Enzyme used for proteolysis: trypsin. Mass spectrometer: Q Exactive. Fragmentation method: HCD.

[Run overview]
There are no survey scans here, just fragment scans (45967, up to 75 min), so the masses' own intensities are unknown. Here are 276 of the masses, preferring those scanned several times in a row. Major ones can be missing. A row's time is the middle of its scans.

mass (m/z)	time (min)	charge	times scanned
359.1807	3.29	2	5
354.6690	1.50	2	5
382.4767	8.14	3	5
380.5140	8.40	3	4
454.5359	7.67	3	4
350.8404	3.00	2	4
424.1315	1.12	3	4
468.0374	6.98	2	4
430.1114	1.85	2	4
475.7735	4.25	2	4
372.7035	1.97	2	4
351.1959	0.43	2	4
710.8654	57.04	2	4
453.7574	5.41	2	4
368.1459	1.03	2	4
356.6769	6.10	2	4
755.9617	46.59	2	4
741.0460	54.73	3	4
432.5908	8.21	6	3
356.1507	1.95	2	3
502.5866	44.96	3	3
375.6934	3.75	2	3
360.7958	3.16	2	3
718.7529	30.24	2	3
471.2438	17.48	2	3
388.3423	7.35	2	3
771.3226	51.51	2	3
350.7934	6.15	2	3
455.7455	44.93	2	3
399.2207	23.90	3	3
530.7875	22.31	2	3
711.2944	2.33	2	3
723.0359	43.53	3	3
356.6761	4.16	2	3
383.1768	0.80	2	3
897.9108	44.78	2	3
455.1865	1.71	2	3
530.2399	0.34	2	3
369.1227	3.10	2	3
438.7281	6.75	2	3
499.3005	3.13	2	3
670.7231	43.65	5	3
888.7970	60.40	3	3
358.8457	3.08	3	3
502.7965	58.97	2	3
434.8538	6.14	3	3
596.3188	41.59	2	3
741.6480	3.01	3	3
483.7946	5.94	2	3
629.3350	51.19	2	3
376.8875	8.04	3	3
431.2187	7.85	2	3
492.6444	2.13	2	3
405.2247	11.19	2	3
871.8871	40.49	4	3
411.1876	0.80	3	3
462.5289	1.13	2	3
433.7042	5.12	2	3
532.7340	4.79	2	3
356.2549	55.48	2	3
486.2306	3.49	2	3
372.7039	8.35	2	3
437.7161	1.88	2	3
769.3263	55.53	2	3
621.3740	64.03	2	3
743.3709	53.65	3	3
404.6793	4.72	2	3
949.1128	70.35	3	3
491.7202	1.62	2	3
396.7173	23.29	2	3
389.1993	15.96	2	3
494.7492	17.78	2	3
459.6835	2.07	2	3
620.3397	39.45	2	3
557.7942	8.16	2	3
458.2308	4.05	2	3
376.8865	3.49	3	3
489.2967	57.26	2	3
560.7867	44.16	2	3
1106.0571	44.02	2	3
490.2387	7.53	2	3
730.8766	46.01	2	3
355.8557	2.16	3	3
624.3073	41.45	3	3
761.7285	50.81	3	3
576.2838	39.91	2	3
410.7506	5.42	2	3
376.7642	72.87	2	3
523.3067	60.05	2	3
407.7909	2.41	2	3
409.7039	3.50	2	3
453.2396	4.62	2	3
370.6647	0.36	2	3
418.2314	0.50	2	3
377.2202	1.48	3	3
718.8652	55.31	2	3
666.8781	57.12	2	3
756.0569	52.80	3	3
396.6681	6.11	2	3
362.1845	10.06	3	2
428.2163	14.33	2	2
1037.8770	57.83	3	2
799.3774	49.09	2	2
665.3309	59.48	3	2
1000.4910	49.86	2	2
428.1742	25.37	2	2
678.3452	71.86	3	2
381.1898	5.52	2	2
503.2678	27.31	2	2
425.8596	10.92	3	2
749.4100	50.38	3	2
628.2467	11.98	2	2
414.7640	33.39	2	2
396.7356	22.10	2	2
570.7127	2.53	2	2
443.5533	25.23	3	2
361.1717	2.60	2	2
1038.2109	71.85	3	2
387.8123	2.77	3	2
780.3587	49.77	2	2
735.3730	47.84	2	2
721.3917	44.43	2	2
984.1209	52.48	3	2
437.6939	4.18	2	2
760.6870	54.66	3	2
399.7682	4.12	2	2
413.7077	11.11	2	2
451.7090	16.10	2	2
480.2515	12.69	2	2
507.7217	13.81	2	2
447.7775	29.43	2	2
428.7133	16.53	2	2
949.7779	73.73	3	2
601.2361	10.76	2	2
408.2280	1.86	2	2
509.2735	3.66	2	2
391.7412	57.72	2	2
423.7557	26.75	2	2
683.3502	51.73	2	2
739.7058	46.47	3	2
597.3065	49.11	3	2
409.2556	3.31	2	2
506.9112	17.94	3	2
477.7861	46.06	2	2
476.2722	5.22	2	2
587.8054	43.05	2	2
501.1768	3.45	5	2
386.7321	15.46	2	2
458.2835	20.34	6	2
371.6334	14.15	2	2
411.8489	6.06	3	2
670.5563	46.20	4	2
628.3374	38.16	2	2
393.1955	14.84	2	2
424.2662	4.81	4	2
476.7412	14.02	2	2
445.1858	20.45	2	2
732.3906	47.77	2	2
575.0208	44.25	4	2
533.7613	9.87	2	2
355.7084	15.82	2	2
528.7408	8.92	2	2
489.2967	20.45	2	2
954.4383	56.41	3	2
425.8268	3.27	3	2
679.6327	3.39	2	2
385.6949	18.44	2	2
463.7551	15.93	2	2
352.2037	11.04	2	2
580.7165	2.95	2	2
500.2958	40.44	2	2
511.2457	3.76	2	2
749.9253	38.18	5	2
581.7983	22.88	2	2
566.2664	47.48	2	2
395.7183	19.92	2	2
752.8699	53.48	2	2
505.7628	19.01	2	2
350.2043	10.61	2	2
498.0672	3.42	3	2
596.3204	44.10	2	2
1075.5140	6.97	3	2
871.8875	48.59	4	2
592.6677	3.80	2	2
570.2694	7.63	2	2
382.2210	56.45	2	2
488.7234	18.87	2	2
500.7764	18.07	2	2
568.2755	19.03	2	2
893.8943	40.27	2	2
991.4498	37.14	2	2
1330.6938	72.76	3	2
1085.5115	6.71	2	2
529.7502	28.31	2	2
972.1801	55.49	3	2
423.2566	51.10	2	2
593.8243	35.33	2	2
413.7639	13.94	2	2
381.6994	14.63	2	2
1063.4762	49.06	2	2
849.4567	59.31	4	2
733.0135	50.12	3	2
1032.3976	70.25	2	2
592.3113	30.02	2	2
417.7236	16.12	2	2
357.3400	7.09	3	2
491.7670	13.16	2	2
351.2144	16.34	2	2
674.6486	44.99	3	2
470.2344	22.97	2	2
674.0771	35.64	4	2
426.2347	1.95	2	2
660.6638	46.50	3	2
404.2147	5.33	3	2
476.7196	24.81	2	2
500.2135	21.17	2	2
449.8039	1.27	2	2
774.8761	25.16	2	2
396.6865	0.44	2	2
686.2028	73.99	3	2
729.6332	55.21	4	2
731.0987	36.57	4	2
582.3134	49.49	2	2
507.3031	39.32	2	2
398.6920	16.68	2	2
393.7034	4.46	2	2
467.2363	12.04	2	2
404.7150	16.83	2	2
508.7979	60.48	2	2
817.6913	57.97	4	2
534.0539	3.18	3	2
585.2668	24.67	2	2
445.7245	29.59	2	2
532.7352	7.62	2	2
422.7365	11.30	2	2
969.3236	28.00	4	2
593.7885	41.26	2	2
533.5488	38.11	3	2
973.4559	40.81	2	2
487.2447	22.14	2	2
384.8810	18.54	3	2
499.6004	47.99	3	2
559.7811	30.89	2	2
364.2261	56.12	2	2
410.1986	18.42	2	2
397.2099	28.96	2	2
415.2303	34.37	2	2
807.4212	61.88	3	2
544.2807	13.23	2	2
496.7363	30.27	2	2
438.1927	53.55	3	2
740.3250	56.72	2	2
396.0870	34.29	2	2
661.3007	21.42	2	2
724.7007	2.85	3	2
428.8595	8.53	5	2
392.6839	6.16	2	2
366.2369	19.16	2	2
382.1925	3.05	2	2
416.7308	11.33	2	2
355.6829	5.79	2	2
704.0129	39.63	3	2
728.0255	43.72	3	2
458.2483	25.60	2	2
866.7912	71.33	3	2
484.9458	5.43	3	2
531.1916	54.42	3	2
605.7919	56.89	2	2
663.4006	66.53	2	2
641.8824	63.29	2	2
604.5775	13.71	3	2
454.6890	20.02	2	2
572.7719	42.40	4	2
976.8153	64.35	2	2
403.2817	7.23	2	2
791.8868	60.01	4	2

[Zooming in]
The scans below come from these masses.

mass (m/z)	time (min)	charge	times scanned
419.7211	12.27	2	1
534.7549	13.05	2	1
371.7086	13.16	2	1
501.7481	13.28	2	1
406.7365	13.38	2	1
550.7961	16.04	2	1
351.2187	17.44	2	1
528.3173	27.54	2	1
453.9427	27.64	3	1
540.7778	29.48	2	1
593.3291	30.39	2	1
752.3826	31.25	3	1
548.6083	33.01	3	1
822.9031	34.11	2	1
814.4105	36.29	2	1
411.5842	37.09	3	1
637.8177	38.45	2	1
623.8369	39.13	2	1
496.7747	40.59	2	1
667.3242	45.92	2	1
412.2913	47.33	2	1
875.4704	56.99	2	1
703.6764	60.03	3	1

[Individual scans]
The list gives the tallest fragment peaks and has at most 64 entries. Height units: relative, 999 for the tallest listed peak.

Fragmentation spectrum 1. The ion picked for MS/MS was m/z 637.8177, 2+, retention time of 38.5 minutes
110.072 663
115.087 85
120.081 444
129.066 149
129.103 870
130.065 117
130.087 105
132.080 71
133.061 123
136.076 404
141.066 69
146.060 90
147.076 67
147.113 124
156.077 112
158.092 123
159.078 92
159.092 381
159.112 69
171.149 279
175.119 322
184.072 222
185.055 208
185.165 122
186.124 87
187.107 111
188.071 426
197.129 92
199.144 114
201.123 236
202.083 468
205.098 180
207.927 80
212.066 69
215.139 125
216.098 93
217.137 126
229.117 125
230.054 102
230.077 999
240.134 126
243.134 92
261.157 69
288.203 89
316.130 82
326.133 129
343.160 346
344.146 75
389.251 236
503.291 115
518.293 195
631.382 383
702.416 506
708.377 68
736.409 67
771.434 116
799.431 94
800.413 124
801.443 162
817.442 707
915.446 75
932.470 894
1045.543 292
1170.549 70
Peak identities: [(175.119, "y1 +R"), (288.203, "y2 +L"), (389.251, "y3 +T"), (518.293, "y4 +E"), (631.382, "y5 +L"), (702.416, "y6 +A"), (817.442, "y7 +N[+0.9840]"), (932.470, "y8 +D"), (1045.543, "y9 +L"), (230.077, "b2 +ND"), (343.160, "b3 +L"), (158.092, "y1-17"), (799.431, "y7-18"), (800.413, "y7-17"), (915.446, "y8-17"), (212.066, "b2-18"), (326.133, "b3-17"), (202.083, "a2"), (197.129, "internal-TL-18"), (201.123, "internal-DL-28"), (215.139, "internal-TL"), (229.117, "internal-DL"), (243.134, "internal-LE"), (344.146, "internal-DLD")]
Sequence: NDLDN[+0.9840]ALETLR
ID confidence: confident

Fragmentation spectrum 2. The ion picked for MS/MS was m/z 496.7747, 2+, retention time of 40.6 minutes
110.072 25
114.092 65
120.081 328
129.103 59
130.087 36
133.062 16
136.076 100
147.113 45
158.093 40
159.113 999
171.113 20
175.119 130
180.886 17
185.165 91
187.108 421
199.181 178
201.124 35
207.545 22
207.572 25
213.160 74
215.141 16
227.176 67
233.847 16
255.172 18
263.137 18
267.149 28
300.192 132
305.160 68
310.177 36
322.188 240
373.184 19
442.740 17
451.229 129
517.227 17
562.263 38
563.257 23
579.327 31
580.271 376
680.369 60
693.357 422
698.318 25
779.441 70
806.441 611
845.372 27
Peak identities: [(175.119, "y1 +R"), (322.188, "y2 +F"), (451.229, "y3 +E"), (580.271, "y4 +E"), (693.357, "y5 +L"), (806.441, "y6 +L"), (187.108, "b2 +SV"), (300.192, "b3 +L"), (158.093, "y1-17"), (305.160, "y2-17"), (562.263, "y4-18"), (159.113, "a2"), (185.165, "internal-VL-28"), (199.181, "internal-LL-28"), (213.160, "internal-VL"), (227.176, "internal-LL"), (120.081, "imm. F")]
Sequence: SVLLEEFR
ID confidence: confident

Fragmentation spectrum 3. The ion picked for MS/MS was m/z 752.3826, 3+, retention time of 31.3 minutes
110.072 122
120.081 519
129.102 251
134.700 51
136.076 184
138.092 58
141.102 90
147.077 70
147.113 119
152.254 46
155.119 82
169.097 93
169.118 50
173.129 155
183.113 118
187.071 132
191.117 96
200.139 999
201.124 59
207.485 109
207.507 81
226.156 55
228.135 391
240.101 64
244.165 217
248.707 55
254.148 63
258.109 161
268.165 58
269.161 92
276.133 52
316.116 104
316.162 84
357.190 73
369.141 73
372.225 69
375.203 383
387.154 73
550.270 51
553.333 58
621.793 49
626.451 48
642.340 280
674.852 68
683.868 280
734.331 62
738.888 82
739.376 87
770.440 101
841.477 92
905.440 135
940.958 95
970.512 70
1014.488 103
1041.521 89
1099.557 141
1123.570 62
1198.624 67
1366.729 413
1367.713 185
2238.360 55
Peak identities: [(147.113, "y1 +K"), (244.165, "y2 +P"), (642.340, "y6"), (770.440, "y7 +K"), (841.477, "y8 +A"), (970.512, "y9 +E"), (1099.557, "y10 +E"), (1198.624, "y11 +V"), (1366.729, "y13 +PA"), (683.868, "y13^2+"), (905.440, "y17^2+"), (940.958, "y18^2+ +A"), (1014.488, "y19^2+ +F"), (228.135, "b2 +NL"), (375.203, "b3 +F"), (129.102, "y1-18"), (226.156, "y2-18"), (674.852, "y13-18^2+"), (738.888, "y14-18^2+"), (739.376, "y14-17^2+"), (357.190, "b3-18"), (200.139, "a2"), (141.102, "internal-PA-28"), (169.097, "internal-PA"), (187.071, "internal-GE"), (258.109, "internal-EQ"), (268.165, "internal-PAV"), (276.133, "internal-FAG"), (120.081, "imm. F")]
Sequence: NLFAGEEQPAVEEAKPAETPK
ID confidence: confident

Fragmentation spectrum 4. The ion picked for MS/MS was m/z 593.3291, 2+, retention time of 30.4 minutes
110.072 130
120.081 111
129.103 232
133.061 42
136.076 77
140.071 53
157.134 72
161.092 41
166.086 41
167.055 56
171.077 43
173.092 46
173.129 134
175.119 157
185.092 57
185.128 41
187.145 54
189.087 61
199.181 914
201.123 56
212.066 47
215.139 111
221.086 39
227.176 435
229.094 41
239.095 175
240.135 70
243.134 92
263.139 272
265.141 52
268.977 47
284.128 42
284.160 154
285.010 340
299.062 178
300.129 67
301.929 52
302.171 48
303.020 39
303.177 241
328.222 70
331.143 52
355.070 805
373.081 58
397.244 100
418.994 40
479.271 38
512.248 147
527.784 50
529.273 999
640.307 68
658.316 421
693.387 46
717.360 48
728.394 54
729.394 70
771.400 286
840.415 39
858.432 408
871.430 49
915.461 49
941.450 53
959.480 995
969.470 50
Peak identities: [(175.119, "y1 +R"), (303.177, "y2 +Q"), (529.273, "y4 +PE"), (658.316, "y5 +E"), (771.400, "y6 +L"), (858.432, "y7 +S"), (959.480, "y8 +T"), (227.176, "b2 +LL"), (328.222, "b3 +T"), (512.248, "y4-17"), (640.307, "y5-18"), (840.415, "y7-18"), (527.784, "y9-18^2+"), (397.244, "b4-18"), (199.181, "a2"), (161.092, "internal-TS-28"), (171.077, "internal-TS-18"), (173.129, "internal-SL-28"), (187.145, "internal-LT-28"), (189.087, "internal-TS"), (201.123, "internal-SL"), (215.139, "internal-LT"), (243.134, "internal-LE"), (284.160, "internal-LTS-18"), (302.171, "internal-LTS")]
Sequence: LLTSLEPEQR
ID confidence: confident

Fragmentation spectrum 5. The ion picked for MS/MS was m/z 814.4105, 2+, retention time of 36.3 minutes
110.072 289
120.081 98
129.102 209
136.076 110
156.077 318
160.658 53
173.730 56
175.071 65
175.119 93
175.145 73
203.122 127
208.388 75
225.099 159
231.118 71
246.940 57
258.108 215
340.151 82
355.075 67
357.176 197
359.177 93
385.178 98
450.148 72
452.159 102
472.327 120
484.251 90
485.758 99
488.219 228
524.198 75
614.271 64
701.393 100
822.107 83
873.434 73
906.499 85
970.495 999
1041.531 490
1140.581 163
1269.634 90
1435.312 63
Peak identities: [(175.119, "y1 +R"), (472.327, "y4 +LLA"), (701.393, "y6 +ND"), (873.434, "y8 +GD"), (970.495, "y9 +P"), (485.758, "y9^2+"), (1041.531, "y10 +A"), (1140.581, "y11 +V"), (1269.634, "y12 +E"), (231.118, "b2 +MV"), (359.177, "b3 +Q"), (488.219, "b4 +E"), (203.122, "a2"), (258.108, "internal-QE"), (357.176, "internal-VQE")]
Sequence: MVQEVAPGDNDLLAR
ID confidence: confident

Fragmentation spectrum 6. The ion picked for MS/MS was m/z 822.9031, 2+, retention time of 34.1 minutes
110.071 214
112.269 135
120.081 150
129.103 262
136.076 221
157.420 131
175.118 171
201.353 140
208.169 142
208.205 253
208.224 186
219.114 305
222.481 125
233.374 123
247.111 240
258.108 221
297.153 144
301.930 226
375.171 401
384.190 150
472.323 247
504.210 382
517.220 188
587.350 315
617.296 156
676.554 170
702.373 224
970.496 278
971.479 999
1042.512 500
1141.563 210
Peak identities: [(175.118, "y1 +R"), (472.323, "y4 +LLA"), (587.350, "y5 +D"), (702.373, "y6 +N[+0.9840]"), (971.479, "y9 +PGD"), (1042.512, "y10 +A"), (1141.563, "y11 +V"), (247.111, "b2 +M[+15.9949]V"), (375.171, "b3 +Q"), (504.210, "b4 +E"), (219.114, "a2"), (258.108, "internal-QE")]
Sequence: M[+15.9949]VQEVAPGDN[+0.9840]DLLAR
ID confidence: confident

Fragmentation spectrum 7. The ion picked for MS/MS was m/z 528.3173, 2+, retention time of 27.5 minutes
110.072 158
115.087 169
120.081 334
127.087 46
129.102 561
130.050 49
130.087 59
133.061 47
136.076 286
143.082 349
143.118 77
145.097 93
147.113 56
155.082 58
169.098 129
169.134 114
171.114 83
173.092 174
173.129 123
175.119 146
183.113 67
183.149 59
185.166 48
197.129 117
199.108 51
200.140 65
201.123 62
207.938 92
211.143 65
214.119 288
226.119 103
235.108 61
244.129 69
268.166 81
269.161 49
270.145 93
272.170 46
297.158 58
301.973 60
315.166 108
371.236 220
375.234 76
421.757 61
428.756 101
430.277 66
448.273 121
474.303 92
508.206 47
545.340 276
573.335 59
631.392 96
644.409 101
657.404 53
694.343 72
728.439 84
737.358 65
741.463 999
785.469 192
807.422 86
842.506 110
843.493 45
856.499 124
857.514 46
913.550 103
Peak identities: [(175.119, "y1 +R"), (375.234, "y3 +IS"), (474.303, "y4 +V"), (545.340, "y5 +A"), (644.409, "y6 +V"), (741.463, "y7 +P"), (371.236, "y7^2+"), (842.506, "y8 +T"), (421.757, "y8^2+"), (913.550, "y9 +A"), (143.082, "b2 +AA"), (214.119, "b3 +A"), (315.166, "b4 +T"), (448.273, "y9-18^2+"), (297.158, "b4-18"), (115.087, "a2"), (143.118, "internal-VA-28"), (145.097, "internal-AT-28"), (155.082, "internal-AT-18"), (169.134, "internal-PV-28"), (171.114, "internal-VA"), (173.092, "internal-AT"), (173.129, "internal-IS-28"), (183.113, "internal-IS-18"), (197.129, "internal-PV"), (199.108, "internal-TP"), (201.123, "internal-IS"), (226.119, "internal-AAT-18"), (244.129, "internal-AAT"), (268.166, "internal-PVA"), (270.145, "internal-ATP")]
Sequence: AAATPVAVISR
ID confidence: confident

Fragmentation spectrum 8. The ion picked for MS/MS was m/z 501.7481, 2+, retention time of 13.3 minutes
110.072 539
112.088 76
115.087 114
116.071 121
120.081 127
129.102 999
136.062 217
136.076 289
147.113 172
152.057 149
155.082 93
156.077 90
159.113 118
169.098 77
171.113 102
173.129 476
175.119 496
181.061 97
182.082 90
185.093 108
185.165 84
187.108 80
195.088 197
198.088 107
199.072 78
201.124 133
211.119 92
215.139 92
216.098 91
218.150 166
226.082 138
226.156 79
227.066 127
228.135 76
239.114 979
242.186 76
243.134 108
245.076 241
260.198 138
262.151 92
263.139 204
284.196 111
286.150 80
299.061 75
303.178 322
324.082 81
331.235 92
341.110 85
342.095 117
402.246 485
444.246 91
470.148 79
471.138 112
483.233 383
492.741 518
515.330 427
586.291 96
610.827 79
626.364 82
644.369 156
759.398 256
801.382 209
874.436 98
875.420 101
Peak identities: [(175.119, "y1 +R"), (303.178, "y2 +Q"), (402.246, "y3 +V"), (515.330, "y4 +I"), (644.369, "y5 +E"), (759.398, "y6 +D"), (874.436, "y7 +D"), (286.150, "y2-17"), (626.364, "y5-18"), (226.082, "b2-18"), (227.066, "b2-17"), (341.110, "b3-18"), (342.095, "b3-17"), (470.148, "b4-18"), (471.138, "b4-17"), (216.098, "a2"), (492.741, "precursor-18^2+"), (112.088, "imm. R-17")]
Sequence: QDDEIVQR
ID confidence: confident

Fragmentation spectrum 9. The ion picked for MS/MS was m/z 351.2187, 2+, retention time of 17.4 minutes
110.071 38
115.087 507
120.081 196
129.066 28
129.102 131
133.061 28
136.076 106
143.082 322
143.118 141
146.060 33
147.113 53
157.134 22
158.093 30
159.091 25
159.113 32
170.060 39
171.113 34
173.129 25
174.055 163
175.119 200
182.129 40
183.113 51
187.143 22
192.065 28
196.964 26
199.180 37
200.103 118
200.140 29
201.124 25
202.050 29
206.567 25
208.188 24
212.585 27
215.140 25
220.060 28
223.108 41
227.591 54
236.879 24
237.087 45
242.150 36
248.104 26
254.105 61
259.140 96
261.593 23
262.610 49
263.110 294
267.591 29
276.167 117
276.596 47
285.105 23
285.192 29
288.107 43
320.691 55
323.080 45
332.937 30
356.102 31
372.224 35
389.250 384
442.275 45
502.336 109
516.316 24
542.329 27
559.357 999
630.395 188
Peak identities: [(175.119, "y1 +R"), (276.167, "y2 +T"), (389.250, "y3 +L"), (502.336, "y4 +L"), (559.357, "y5 +G"), (630.395, "y6 +A"), (143.082, "b2 +AA"), (200.103, "b3 +G"), (158.093, "y1-17"), (259.140, "y2-17"), (372.224, "y3-17"), (542.329, "y5-17"), (115.087, "a2"), (129.066, "internal-AG"), (143.118, "internal-GL-28"), (171.113, "internal-GL"), (187.143, "internal-LT-28"), (215.140, "internal-LT"), (242.150, "internal-AGL")]
Sequence: AAGLLTR
ID confidence: confident

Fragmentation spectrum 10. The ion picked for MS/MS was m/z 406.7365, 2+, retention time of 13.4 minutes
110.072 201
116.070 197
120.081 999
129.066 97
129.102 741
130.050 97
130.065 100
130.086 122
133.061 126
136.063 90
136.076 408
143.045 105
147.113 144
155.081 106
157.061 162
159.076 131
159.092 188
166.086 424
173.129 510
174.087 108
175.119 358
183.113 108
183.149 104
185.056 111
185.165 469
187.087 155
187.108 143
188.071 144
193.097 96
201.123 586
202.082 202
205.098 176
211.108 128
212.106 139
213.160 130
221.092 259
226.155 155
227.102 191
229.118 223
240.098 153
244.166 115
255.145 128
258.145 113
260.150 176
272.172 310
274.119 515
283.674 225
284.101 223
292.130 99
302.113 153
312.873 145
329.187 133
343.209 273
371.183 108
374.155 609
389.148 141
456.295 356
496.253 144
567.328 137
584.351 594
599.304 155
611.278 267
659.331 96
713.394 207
Peak identities: [(175.119, "y1 +R"), (272.172, "y2 +P"), (343.209, "y3 +A"), (456.295, "y4 +L"), (584.351, "y5 +Q"), (713.394, "y6 +E"), (229.118, "b2 +VE"), (255.145, "y2-17"), (567.328, "y5-17"), (211.108, "b2-18"), (201.123, "a2")]
Sequence: VEQLAPR
ID confidence: confident

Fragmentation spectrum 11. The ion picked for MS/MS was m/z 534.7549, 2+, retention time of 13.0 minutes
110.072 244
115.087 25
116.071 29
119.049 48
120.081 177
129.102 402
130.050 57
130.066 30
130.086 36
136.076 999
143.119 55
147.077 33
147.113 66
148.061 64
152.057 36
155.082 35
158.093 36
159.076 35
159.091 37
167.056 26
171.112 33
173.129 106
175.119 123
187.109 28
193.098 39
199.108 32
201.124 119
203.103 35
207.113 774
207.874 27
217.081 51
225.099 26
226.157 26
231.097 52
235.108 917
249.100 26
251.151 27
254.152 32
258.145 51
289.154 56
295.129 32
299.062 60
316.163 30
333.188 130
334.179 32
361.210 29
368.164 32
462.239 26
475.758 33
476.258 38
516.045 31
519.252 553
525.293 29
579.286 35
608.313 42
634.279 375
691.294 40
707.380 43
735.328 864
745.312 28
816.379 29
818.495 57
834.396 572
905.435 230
Peak identities: [(175.119, "y1 +R"), (333.188, "y3 +SA"), (519.252, "y5 +GE"), (634.279, "y6 +D"), (735.328, "y7 +T"), (368.164, "y7^2+"), (834.396, "y8 +V"), (905.435, "y9 +A"), (235.108, "b2 +YA"), (334.179, "b3 +V"), (158.093, "y1-17"), (816.379, "y8-18"), (316.163, "b3-18"), (207.113, "a2"), (143.119, "internal-AV-28"), (159.076, "internal-SA"), (171.112, "internal-AV"), (173.129, "internal-VT-28"), (201.124, "internal-VT"), (217.081, "internal-TD"), (136.076, "imm. Y")]
Sequence: YAVTDGESAR
ID confidence: confident

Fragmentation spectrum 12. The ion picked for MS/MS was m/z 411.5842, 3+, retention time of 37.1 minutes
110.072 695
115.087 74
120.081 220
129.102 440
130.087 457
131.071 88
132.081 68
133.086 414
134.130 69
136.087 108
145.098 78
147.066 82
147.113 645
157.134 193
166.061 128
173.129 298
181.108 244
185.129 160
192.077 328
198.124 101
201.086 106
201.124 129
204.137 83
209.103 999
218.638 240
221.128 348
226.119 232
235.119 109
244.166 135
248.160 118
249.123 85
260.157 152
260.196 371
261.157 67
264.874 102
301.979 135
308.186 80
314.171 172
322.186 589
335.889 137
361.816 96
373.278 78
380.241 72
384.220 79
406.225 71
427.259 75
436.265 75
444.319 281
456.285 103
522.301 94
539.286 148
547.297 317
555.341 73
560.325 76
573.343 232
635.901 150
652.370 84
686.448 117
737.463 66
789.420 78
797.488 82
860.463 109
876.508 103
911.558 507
Peak identities: [(147.113, "y1 +K"), (260.196, "y2 +L"), (373.278, "y3 +L"), (444.319, "y4 +A"), (686.448, "y6 +LE"), (911.558, "y8 +PQ"), (456.285, "y8^2+"), (560.325, "y10^2+ +AH"), (185.129, "b2 +LA"), (322.186, "b3 +H"), (547.297, "b5 +PQ"), (789.420, "b7 +LE"), (860.463, "b8 +A"), (129.102, "y1-18"), (130.087, "y1-17"), (555.341, "y5-18"), (797.488, "y7-17"), (157.134, "a2"), (314.171, "internal-LEA"), (539.286, "internal-PQLEA"), (652.370, "internal-PQLEAL"), (110.072, "imm. H")]
Sequence: LAHPQLEALLK
ID confidence: confident

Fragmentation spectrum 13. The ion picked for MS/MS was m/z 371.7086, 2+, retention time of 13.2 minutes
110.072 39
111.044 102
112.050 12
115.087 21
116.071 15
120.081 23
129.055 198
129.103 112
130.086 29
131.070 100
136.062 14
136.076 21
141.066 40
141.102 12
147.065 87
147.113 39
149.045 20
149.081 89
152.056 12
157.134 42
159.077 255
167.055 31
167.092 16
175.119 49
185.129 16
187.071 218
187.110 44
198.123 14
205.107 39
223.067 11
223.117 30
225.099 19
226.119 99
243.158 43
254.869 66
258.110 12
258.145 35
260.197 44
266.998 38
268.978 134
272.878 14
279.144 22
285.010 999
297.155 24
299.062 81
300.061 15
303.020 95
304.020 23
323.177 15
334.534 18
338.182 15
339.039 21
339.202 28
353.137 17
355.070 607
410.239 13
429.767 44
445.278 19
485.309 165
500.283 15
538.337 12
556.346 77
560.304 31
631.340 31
Peak identities: [(147.113, "y1 +K"), (260.197, "y2 +L"), (485.309, "y4 +PQ"), (243.158, "y4^2+"), (556.346, "y5 +A"), (187.071, "b2 +DA"), (258.110, "b3 +A"), (129.103, "y1-18"), (130.086, "y1-17"), (159.077, "a2")]
Sequence: DAAPQLK
ID confidence: leaning

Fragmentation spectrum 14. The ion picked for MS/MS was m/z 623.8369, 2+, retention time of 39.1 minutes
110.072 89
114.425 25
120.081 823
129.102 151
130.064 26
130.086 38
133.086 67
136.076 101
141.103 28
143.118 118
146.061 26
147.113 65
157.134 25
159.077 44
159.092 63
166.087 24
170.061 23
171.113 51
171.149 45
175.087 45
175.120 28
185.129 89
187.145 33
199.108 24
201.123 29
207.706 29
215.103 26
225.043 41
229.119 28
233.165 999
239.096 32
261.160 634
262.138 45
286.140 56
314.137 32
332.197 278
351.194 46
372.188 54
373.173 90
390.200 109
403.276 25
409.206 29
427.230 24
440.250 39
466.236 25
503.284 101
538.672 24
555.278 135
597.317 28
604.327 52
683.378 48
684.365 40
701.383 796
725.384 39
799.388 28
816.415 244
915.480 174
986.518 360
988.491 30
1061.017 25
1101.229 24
Peak identities: [(147.113, "y1 +K"), (262.138, "y2 +D"), (390.200, "y3 +Q"), (503.284, "y4 +L"), (604.327, "y5 +T"), (701.383, "y6 +P"), (351.194, "y6^2+"), (816.415, "y7 +D"), (915.480, "y8 +V"), (986.518, "y9 +A"), (261.160, "b2 +FL"), (332.197, "b3 +A"), (129.102, "y1-18"), (130.086, "y1-17"), (372.188, "y3-18"), (373.173, "y3-17"), (683.378, "y6-18"), (684.365, "y6-17"), (799.388, "y7-17"), (233.165, "a2"), (143.118, "internal-AV-28"), (157.134, "internal-LA-28"), (171.113, "internal-AV"), (185.129, "internal-LA"), (199.108, "internal-PT"), (215.103, "internal-VD"), (286.140, "internal-AVD"), (314.137, "internal-DPT"), (440.250, "internal-PTLQ"), (555.278, "internal-PTLQD"), (120.081, "imm. F")]
Sequence: FLAVDPTLQDK
ID confidence: confident

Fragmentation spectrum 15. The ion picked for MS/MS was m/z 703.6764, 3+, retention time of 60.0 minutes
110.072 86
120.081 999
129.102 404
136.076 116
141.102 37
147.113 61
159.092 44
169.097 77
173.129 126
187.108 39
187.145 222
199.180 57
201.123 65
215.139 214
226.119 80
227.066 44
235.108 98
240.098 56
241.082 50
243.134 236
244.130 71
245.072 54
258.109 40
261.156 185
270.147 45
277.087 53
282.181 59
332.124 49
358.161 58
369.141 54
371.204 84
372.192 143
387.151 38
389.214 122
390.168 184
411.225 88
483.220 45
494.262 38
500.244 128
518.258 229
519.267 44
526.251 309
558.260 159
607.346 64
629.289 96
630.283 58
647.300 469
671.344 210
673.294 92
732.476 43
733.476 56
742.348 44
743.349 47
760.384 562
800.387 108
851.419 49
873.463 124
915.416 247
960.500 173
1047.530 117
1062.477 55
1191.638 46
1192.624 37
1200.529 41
Peak identities: [(147.113, "y1 +K"), (261.156, "y2 +N"), (389.214, "y3 +Q"), (518.258, "y4 +E"), (647.300, "y5 +E"), (760.384, "y6 +L"), (873.463, "y7 +L"), (960.500, "y8 +S"), (1047.530, "y9 +S"), (243.134, "b2 +LE"), (390.168, "b3 +M[+15.9949]"), (558.260, "b5 +PA"), (671.344, "b6 +L"), (800.387, "b7 +E"), (915.416, "b8 +D"), (1062.477, "b9 +F"), (129.102, "y1-18"), (244.130, "y2-17"), (371.204, "y3-18"), (372.192, "y3-17"), (500.244, "y4-18"), (629.289, "y5-18"), (851.419, "y15-18^2+"), (494.262, "b5-64"), (607.346, "b6-64"), (215.139, "a2"), (141.102, "internal-PA-28"), (169.097, "internal-PA"), (173.129, "internal-SL-28"), (201.123, "internal-SL"), (235.108, "internal-FS"), (240.098, "internal-EQ-18"), (258.109, "internal-EQ"), (277.087, "internal-EM[+15.9949]"), (282.181, "internal-PAL"), (358.161, "internal-LED"), (369.141, "internal-EEQ-18"), (387.151, "internal-EEQ"), (411.225, "internal-PALE"), (526.251, "internal-PALED"), (120.081, "imm. F")]
Sequence: LEM[+15.9949]PALEDFSSLLEEQNK
ID confidence: confident

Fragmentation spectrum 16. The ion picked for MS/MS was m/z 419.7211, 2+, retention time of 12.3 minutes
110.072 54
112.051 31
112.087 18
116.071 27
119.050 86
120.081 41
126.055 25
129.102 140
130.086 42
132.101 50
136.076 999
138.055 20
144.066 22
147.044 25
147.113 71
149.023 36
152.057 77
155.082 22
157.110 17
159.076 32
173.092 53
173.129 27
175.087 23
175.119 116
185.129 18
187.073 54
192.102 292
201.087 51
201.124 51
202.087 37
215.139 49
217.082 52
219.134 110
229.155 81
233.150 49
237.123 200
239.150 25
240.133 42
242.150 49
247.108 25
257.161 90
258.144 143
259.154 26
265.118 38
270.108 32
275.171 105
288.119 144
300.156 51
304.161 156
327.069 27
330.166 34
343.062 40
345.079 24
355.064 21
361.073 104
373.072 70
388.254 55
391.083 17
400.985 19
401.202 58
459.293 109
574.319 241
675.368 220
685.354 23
Peak identities: [(147.113, "y1 +K"), (275.171, "y2 +Q"), (388.254, "y3 +L"), (459.293, "y4 +A"), (574.319, "y5 +D"), (675.368, "y6 +T"), (265.118, "b2 +YT"), (129.102, "y1-18"), (130.086, "y1-17"), (257.161, "y2-18"), (258.144, "y2-17"), (247.108, "b2-18"), (237.123, "a2"), (159.076, "internal-DA-28"), (185.129, "internal-AL"), (187.073, "internal-DA"), (217.082, "internal-TD"), (242.150, "internal-LQ"), (270.108, "internal-TDA-18"), (288.119, "internal-TDA"), (300.156, "internal-DAL"), (401.202, "internal-TDAL"), (136.076, "imm. Y")]
Sequence: YTDALQK
ID confidence: confident

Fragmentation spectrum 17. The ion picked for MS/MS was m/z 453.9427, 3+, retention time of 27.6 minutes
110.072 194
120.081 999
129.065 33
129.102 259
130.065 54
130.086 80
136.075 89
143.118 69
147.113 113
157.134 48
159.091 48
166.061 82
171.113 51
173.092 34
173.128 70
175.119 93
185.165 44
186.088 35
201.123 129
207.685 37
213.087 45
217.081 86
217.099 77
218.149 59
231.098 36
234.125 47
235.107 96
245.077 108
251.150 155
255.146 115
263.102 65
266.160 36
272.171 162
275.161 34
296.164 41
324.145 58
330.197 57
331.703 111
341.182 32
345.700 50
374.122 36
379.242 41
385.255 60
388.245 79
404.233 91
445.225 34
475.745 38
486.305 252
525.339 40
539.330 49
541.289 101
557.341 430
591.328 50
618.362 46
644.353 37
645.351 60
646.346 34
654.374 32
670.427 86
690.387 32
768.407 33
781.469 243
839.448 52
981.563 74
Peak identities: [(175.119, "y1 +R"), (272.171, "y2 +P"), (385.255, "y3 +L"), (486.305, "y4 +T"), (557.341, "y5 +A"), (670.427, "y6 +L"), (981.563, "y9 +PDV"), (251.150, "b2 +IH"), (379.242, "b3 +K"), (591.328, "b5 +PD"), (296.164, "b5^2+"), (690.387, "b6 +V"), (345.700, "b6^2+"), (255.146, "y2-17"), (539.330, "y5-18"), (341.182, "internal-KPD"), (110.072, "imm. H")]
Sequence: IHKPDVLATLPR
ID confidence: confident

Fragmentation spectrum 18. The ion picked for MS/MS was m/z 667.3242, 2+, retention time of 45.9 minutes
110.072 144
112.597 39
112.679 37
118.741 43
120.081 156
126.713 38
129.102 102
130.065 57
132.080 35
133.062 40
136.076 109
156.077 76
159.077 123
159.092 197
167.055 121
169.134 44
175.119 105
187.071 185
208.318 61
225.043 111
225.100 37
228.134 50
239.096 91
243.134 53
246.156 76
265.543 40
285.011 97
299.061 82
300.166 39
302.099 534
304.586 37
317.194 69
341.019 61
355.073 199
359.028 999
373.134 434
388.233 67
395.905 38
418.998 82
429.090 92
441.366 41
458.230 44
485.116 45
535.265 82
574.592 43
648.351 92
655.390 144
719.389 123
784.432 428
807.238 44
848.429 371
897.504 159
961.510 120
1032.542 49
Peak identities: [(175.119, "y1 +R"), (246.156, "y2 +A"), (317.194, "y3 +A"), (388.233, "y4 +A"), (535.265, "y5 +M[+15.9949]"), (648.351, "y6 +L"), (719.389, "y7 +A"), (848.429, "y8 +E"), (961.510, "y9 +I"), (1032.542, "y10 +A"), (187.071, "b2 +DA"), (302.099, "b3 +D"), (373.134, "b4 +A"), (300.166, "y3-17"), (655.390, "y7-64"), (784.432, "y8-64"), (159.077, "a2")]
Sequence: DADAIEALM[+15.9949]AAAR
ID confidence: confident

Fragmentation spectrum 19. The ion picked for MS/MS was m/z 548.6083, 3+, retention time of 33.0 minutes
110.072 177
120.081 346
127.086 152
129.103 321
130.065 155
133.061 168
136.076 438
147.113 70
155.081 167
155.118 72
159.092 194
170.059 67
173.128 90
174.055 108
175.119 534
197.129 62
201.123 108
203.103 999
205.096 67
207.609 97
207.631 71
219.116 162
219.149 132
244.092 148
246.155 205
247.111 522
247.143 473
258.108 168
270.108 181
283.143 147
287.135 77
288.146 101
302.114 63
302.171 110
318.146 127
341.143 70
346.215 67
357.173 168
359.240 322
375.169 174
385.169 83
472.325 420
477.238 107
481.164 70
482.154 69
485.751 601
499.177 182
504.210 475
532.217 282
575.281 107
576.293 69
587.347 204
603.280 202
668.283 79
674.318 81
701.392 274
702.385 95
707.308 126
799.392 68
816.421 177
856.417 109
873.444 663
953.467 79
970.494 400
Against scan 6, the neutral mass is about 0.99 Da lighter. The peaks in common include that scan's b2, b3, b4, y1, y4 and y5. Moved by the same mass: scan 6's y6 to 701.392, y9 to 970.494.
Peak identities: [(175.119, "y1 +R"), (246.155, "y2 +A"), (359.240, "y3 +L"), (472.325, "y4 +L"), (587.347, "y5 +D"), (701.392, "y6 +N"), (816.421, "y7 +D"), (873.444, "y8 +G"), (970.494, "y9 +P"), (485.751, "y9^2+"), (247.111, "b2 +M[+15.9949]V"), (375.169, "b3 +Q"), (504.210, "b4 +E"), (603.280, "b5 +V"), (674.318, "b6 +A"), (799.392, "y7-17"), (856.417, "y8-17"), (953.467, "y9-17"), (477.238, "y9-17^2+"), (219.116, "a2"), (575.281, "a5"), (127.086, "internal-PG-28"), (155.081, "internal-PG"), (258.108, "internal-QE"), (270.108, "internal-PGD"), (341.143, "internal-APGD"), (499.177, "internal-PGDND")]
Sequence: M[+15.9949]VQEVAPGDNDLLAR
ID confidence: confident

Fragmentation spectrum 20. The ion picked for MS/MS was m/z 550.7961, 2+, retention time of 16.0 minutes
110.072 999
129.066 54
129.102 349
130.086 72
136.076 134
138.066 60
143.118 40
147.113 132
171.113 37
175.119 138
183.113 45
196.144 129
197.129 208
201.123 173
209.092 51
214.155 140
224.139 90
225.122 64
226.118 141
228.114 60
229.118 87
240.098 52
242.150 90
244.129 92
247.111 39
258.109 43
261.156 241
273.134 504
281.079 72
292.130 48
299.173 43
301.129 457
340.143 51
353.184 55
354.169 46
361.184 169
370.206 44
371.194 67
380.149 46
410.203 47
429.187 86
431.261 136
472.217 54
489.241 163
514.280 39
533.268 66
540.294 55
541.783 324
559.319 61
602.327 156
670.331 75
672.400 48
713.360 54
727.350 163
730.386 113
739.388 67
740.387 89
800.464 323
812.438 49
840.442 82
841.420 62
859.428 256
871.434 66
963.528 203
Peak identities: [(147.113, "y1 +K"), (261.156, "y2 +N"), (431.261, "y4 +GL"), (559.319, "y5 +Q"), (672.400, "y6 +L"), (800.464, "y8 +GA"), (963.528, "y9 +Y"), (301.129, "b2 +HY"), (429.187, "b4 +GA"), (670.331, "b6 +LQ"), (727.350, "b7 +G"), (840.442, "b8 +L"), (129.102, "y1-18"), (130.086, "y1-17"), (244.129, "y2-17"), (340.143, "b3-18"), (273.134, "a2"), (812.438, "a8"), (541.783, "precursor-18^2+"), (129.066, "internal-GA"), (143.118, "internal-GL-28"), (171.113, "internal-GL"), (214.155, "internal-LQ-28"), (242.150, "internal-LQ"), (292.130, "internal-YGA"), (299.173, "internal-LQG"), (370.206, "internal-GALQ"), (110.072, "imm. H"), (136.076, "imm. Y")]
Sequence: HYGALQGLNK
ID confidence: confident

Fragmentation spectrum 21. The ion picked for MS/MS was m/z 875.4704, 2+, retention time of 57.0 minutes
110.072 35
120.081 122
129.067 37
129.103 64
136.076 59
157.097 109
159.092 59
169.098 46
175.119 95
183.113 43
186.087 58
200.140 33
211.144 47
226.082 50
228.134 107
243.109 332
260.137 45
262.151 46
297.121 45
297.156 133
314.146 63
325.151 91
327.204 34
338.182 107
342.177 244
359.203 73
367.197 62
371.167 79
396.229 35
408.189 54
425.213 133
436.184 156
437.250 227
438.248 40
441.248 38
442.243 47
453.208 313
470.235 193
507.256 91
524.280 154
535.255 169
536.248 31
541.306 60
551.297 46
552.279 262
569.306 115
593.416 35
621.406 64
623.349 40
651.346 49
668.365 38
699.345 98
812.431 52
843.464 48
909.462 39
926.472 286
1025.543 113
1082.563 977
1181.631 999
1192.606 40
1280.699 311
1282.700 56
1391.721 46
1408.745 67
Peak identities: [(175.119, "y1 +R"), (338.182, "y2 +Y"), (437.250, "y3 +V"), (552.279, "y4 +D"), (699.345, "y5 +F"), (812.431, "y6 +L"), (926.472, "y7 +N"), (1025.543, "y8 +V"), (1082.563, "y9 +G"), (1181.631, "y10 +V"), (1280.699, "y11 +V"), (157.097, "b2 +VG"), (228.134, "b3 +A"), (342.177, "b4 +N"), (470.235, "b5 +Q"), (569.306, "b6 +V"), (535.255, "y4-17"), (1391.721, "y12-17"), (325.151, "b4-17"), (453.208, "b5-17"), (551.297, "b6-18"), (651.346, "b7-17"), (129.103, "a2"), (200.140, "a3"), (442.243, "a5"), (541.306, "a6"), (129.067, "internal-GA"), (186.087, "internal-AN"), (243.109, "internal-NQ"), (314.146, "internal-ANQ"), (327.204, "internal-QVV"), (371.167, "internal-GANQ"), (441.248, "internal-NQVV"), (120.081, "imm. F"), (136.076, "imm. Y")]
Sequence: VGANQVVGVNLFDVYR
ID confidence: confident

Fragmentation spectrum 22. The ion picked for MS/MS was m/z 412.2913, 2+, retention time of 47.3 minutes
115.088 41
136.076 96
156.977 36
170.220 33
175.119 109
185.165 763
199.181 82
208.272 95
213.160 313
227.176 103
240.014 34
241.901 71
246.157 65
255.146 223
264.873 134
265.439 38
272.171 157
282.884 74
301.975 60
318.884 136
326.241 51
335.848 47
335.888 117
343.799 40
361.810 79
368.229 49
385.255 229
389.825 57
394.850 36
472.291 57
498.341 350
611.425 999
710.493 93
Peak identities: [(175.119, "y1 +R"), (272.171, "y2 +P"), (385.255, "y3 +I"), (498.341, "y4 +L"), (611.425, "y5 +L"), (710.493, "y6 +V"), (213.160, "b2 +LV"), (326.241, "b3 +L"), (255.146, "y2-17"), (368.229, "y3-17"), (185.165, "a2"), (199.181, "internal-LL-28"), (227.176, "internal-LL")]
Sequence: LVLLIPR
ID confidence: tentative
Runners-up: LVLLLPR (tentative)

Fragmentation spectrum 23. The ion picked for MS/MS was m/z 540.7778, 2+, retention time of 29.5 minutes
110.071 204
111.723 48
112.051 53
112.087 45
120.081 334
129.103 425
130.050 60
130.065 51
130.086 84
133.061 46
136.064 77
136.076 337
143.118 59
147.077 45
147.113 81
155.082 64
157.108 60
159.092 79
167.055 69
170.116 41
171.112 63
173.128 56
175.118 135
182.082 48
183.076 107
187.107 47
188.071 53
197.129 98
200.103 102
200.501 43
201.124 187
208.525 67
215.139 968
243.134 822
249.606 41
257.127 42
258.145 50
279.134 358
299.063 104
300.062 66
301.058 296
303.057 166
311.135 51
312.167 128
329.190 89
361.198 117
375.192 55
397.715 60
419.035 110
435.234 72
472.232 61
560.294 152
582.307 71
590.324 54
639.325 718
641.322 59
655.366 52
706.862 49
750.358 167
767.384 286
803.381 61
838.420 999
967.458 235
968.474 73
Peak identities: [(182.082, "y1 +Y"), (279.134, "y2 +P"), (435.234, "y3 +R"), (582.307, "y4 +F"), (639.325, "y5 +G"), (767.384, "y6 +Q"), (838.420, "y7 +A"), (967.458, "y8 +E"), (243.134, "b2 +LE"), (750.358, "y6-17"), (215.139, "a2"), (200.103, "internal-AQ"), (361.198, "internal-GFR"), (112.087, "imm. R-17"), (120.081, "imm. F"), (136.076, "imm. Y")]
Sequence: LEAQGFRPY
ID confidence: confident

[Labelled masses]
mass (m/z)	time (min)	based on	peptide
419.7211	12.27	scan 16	YTDALQK
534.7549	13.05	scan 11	YAVTDGESAR
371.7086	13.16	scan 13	DAAPQLK (uncertain)
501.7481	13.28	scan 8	QDDEIVQR
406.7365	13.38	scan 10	VEQLAPR
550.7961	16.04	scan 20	HYGALQGLNK
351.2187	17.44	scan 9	AAGLLTR
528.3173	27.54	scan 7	AAATPVAVISR
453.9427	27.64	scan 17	IHKPDVLATLPR
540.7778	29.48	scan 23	LEAQGFRPY
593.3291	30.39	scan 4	LLTSLEPEQR
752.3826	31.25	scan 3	NLFAGEEQPAVEEAKPAETPK
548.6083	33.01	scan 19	M[+15.9949]VQEVAPGDNDLLAR
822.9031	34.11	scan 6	M[+15.9949]VQEVAPGDN[+0.9840]DLLAR
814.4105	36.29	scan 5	MVQEVAPGDNDLLAR
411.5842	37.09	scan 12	LAHPQLEALLK
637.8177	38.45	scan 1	NDLDN[+0.9840]ALETLR
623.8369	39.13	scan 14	FLAVDPTLQDK
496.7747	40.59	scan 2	SVLLEEFR
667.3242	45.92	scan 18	DADAIEALM[+15.9949]AAAR
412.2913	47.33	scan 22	LVLLIPR (I or L uncertain)
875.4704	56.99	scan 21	VGANQVVGVNLFDVYR
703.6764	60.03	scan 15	LEM[+15.9949]PALEDFSSLLEEQNK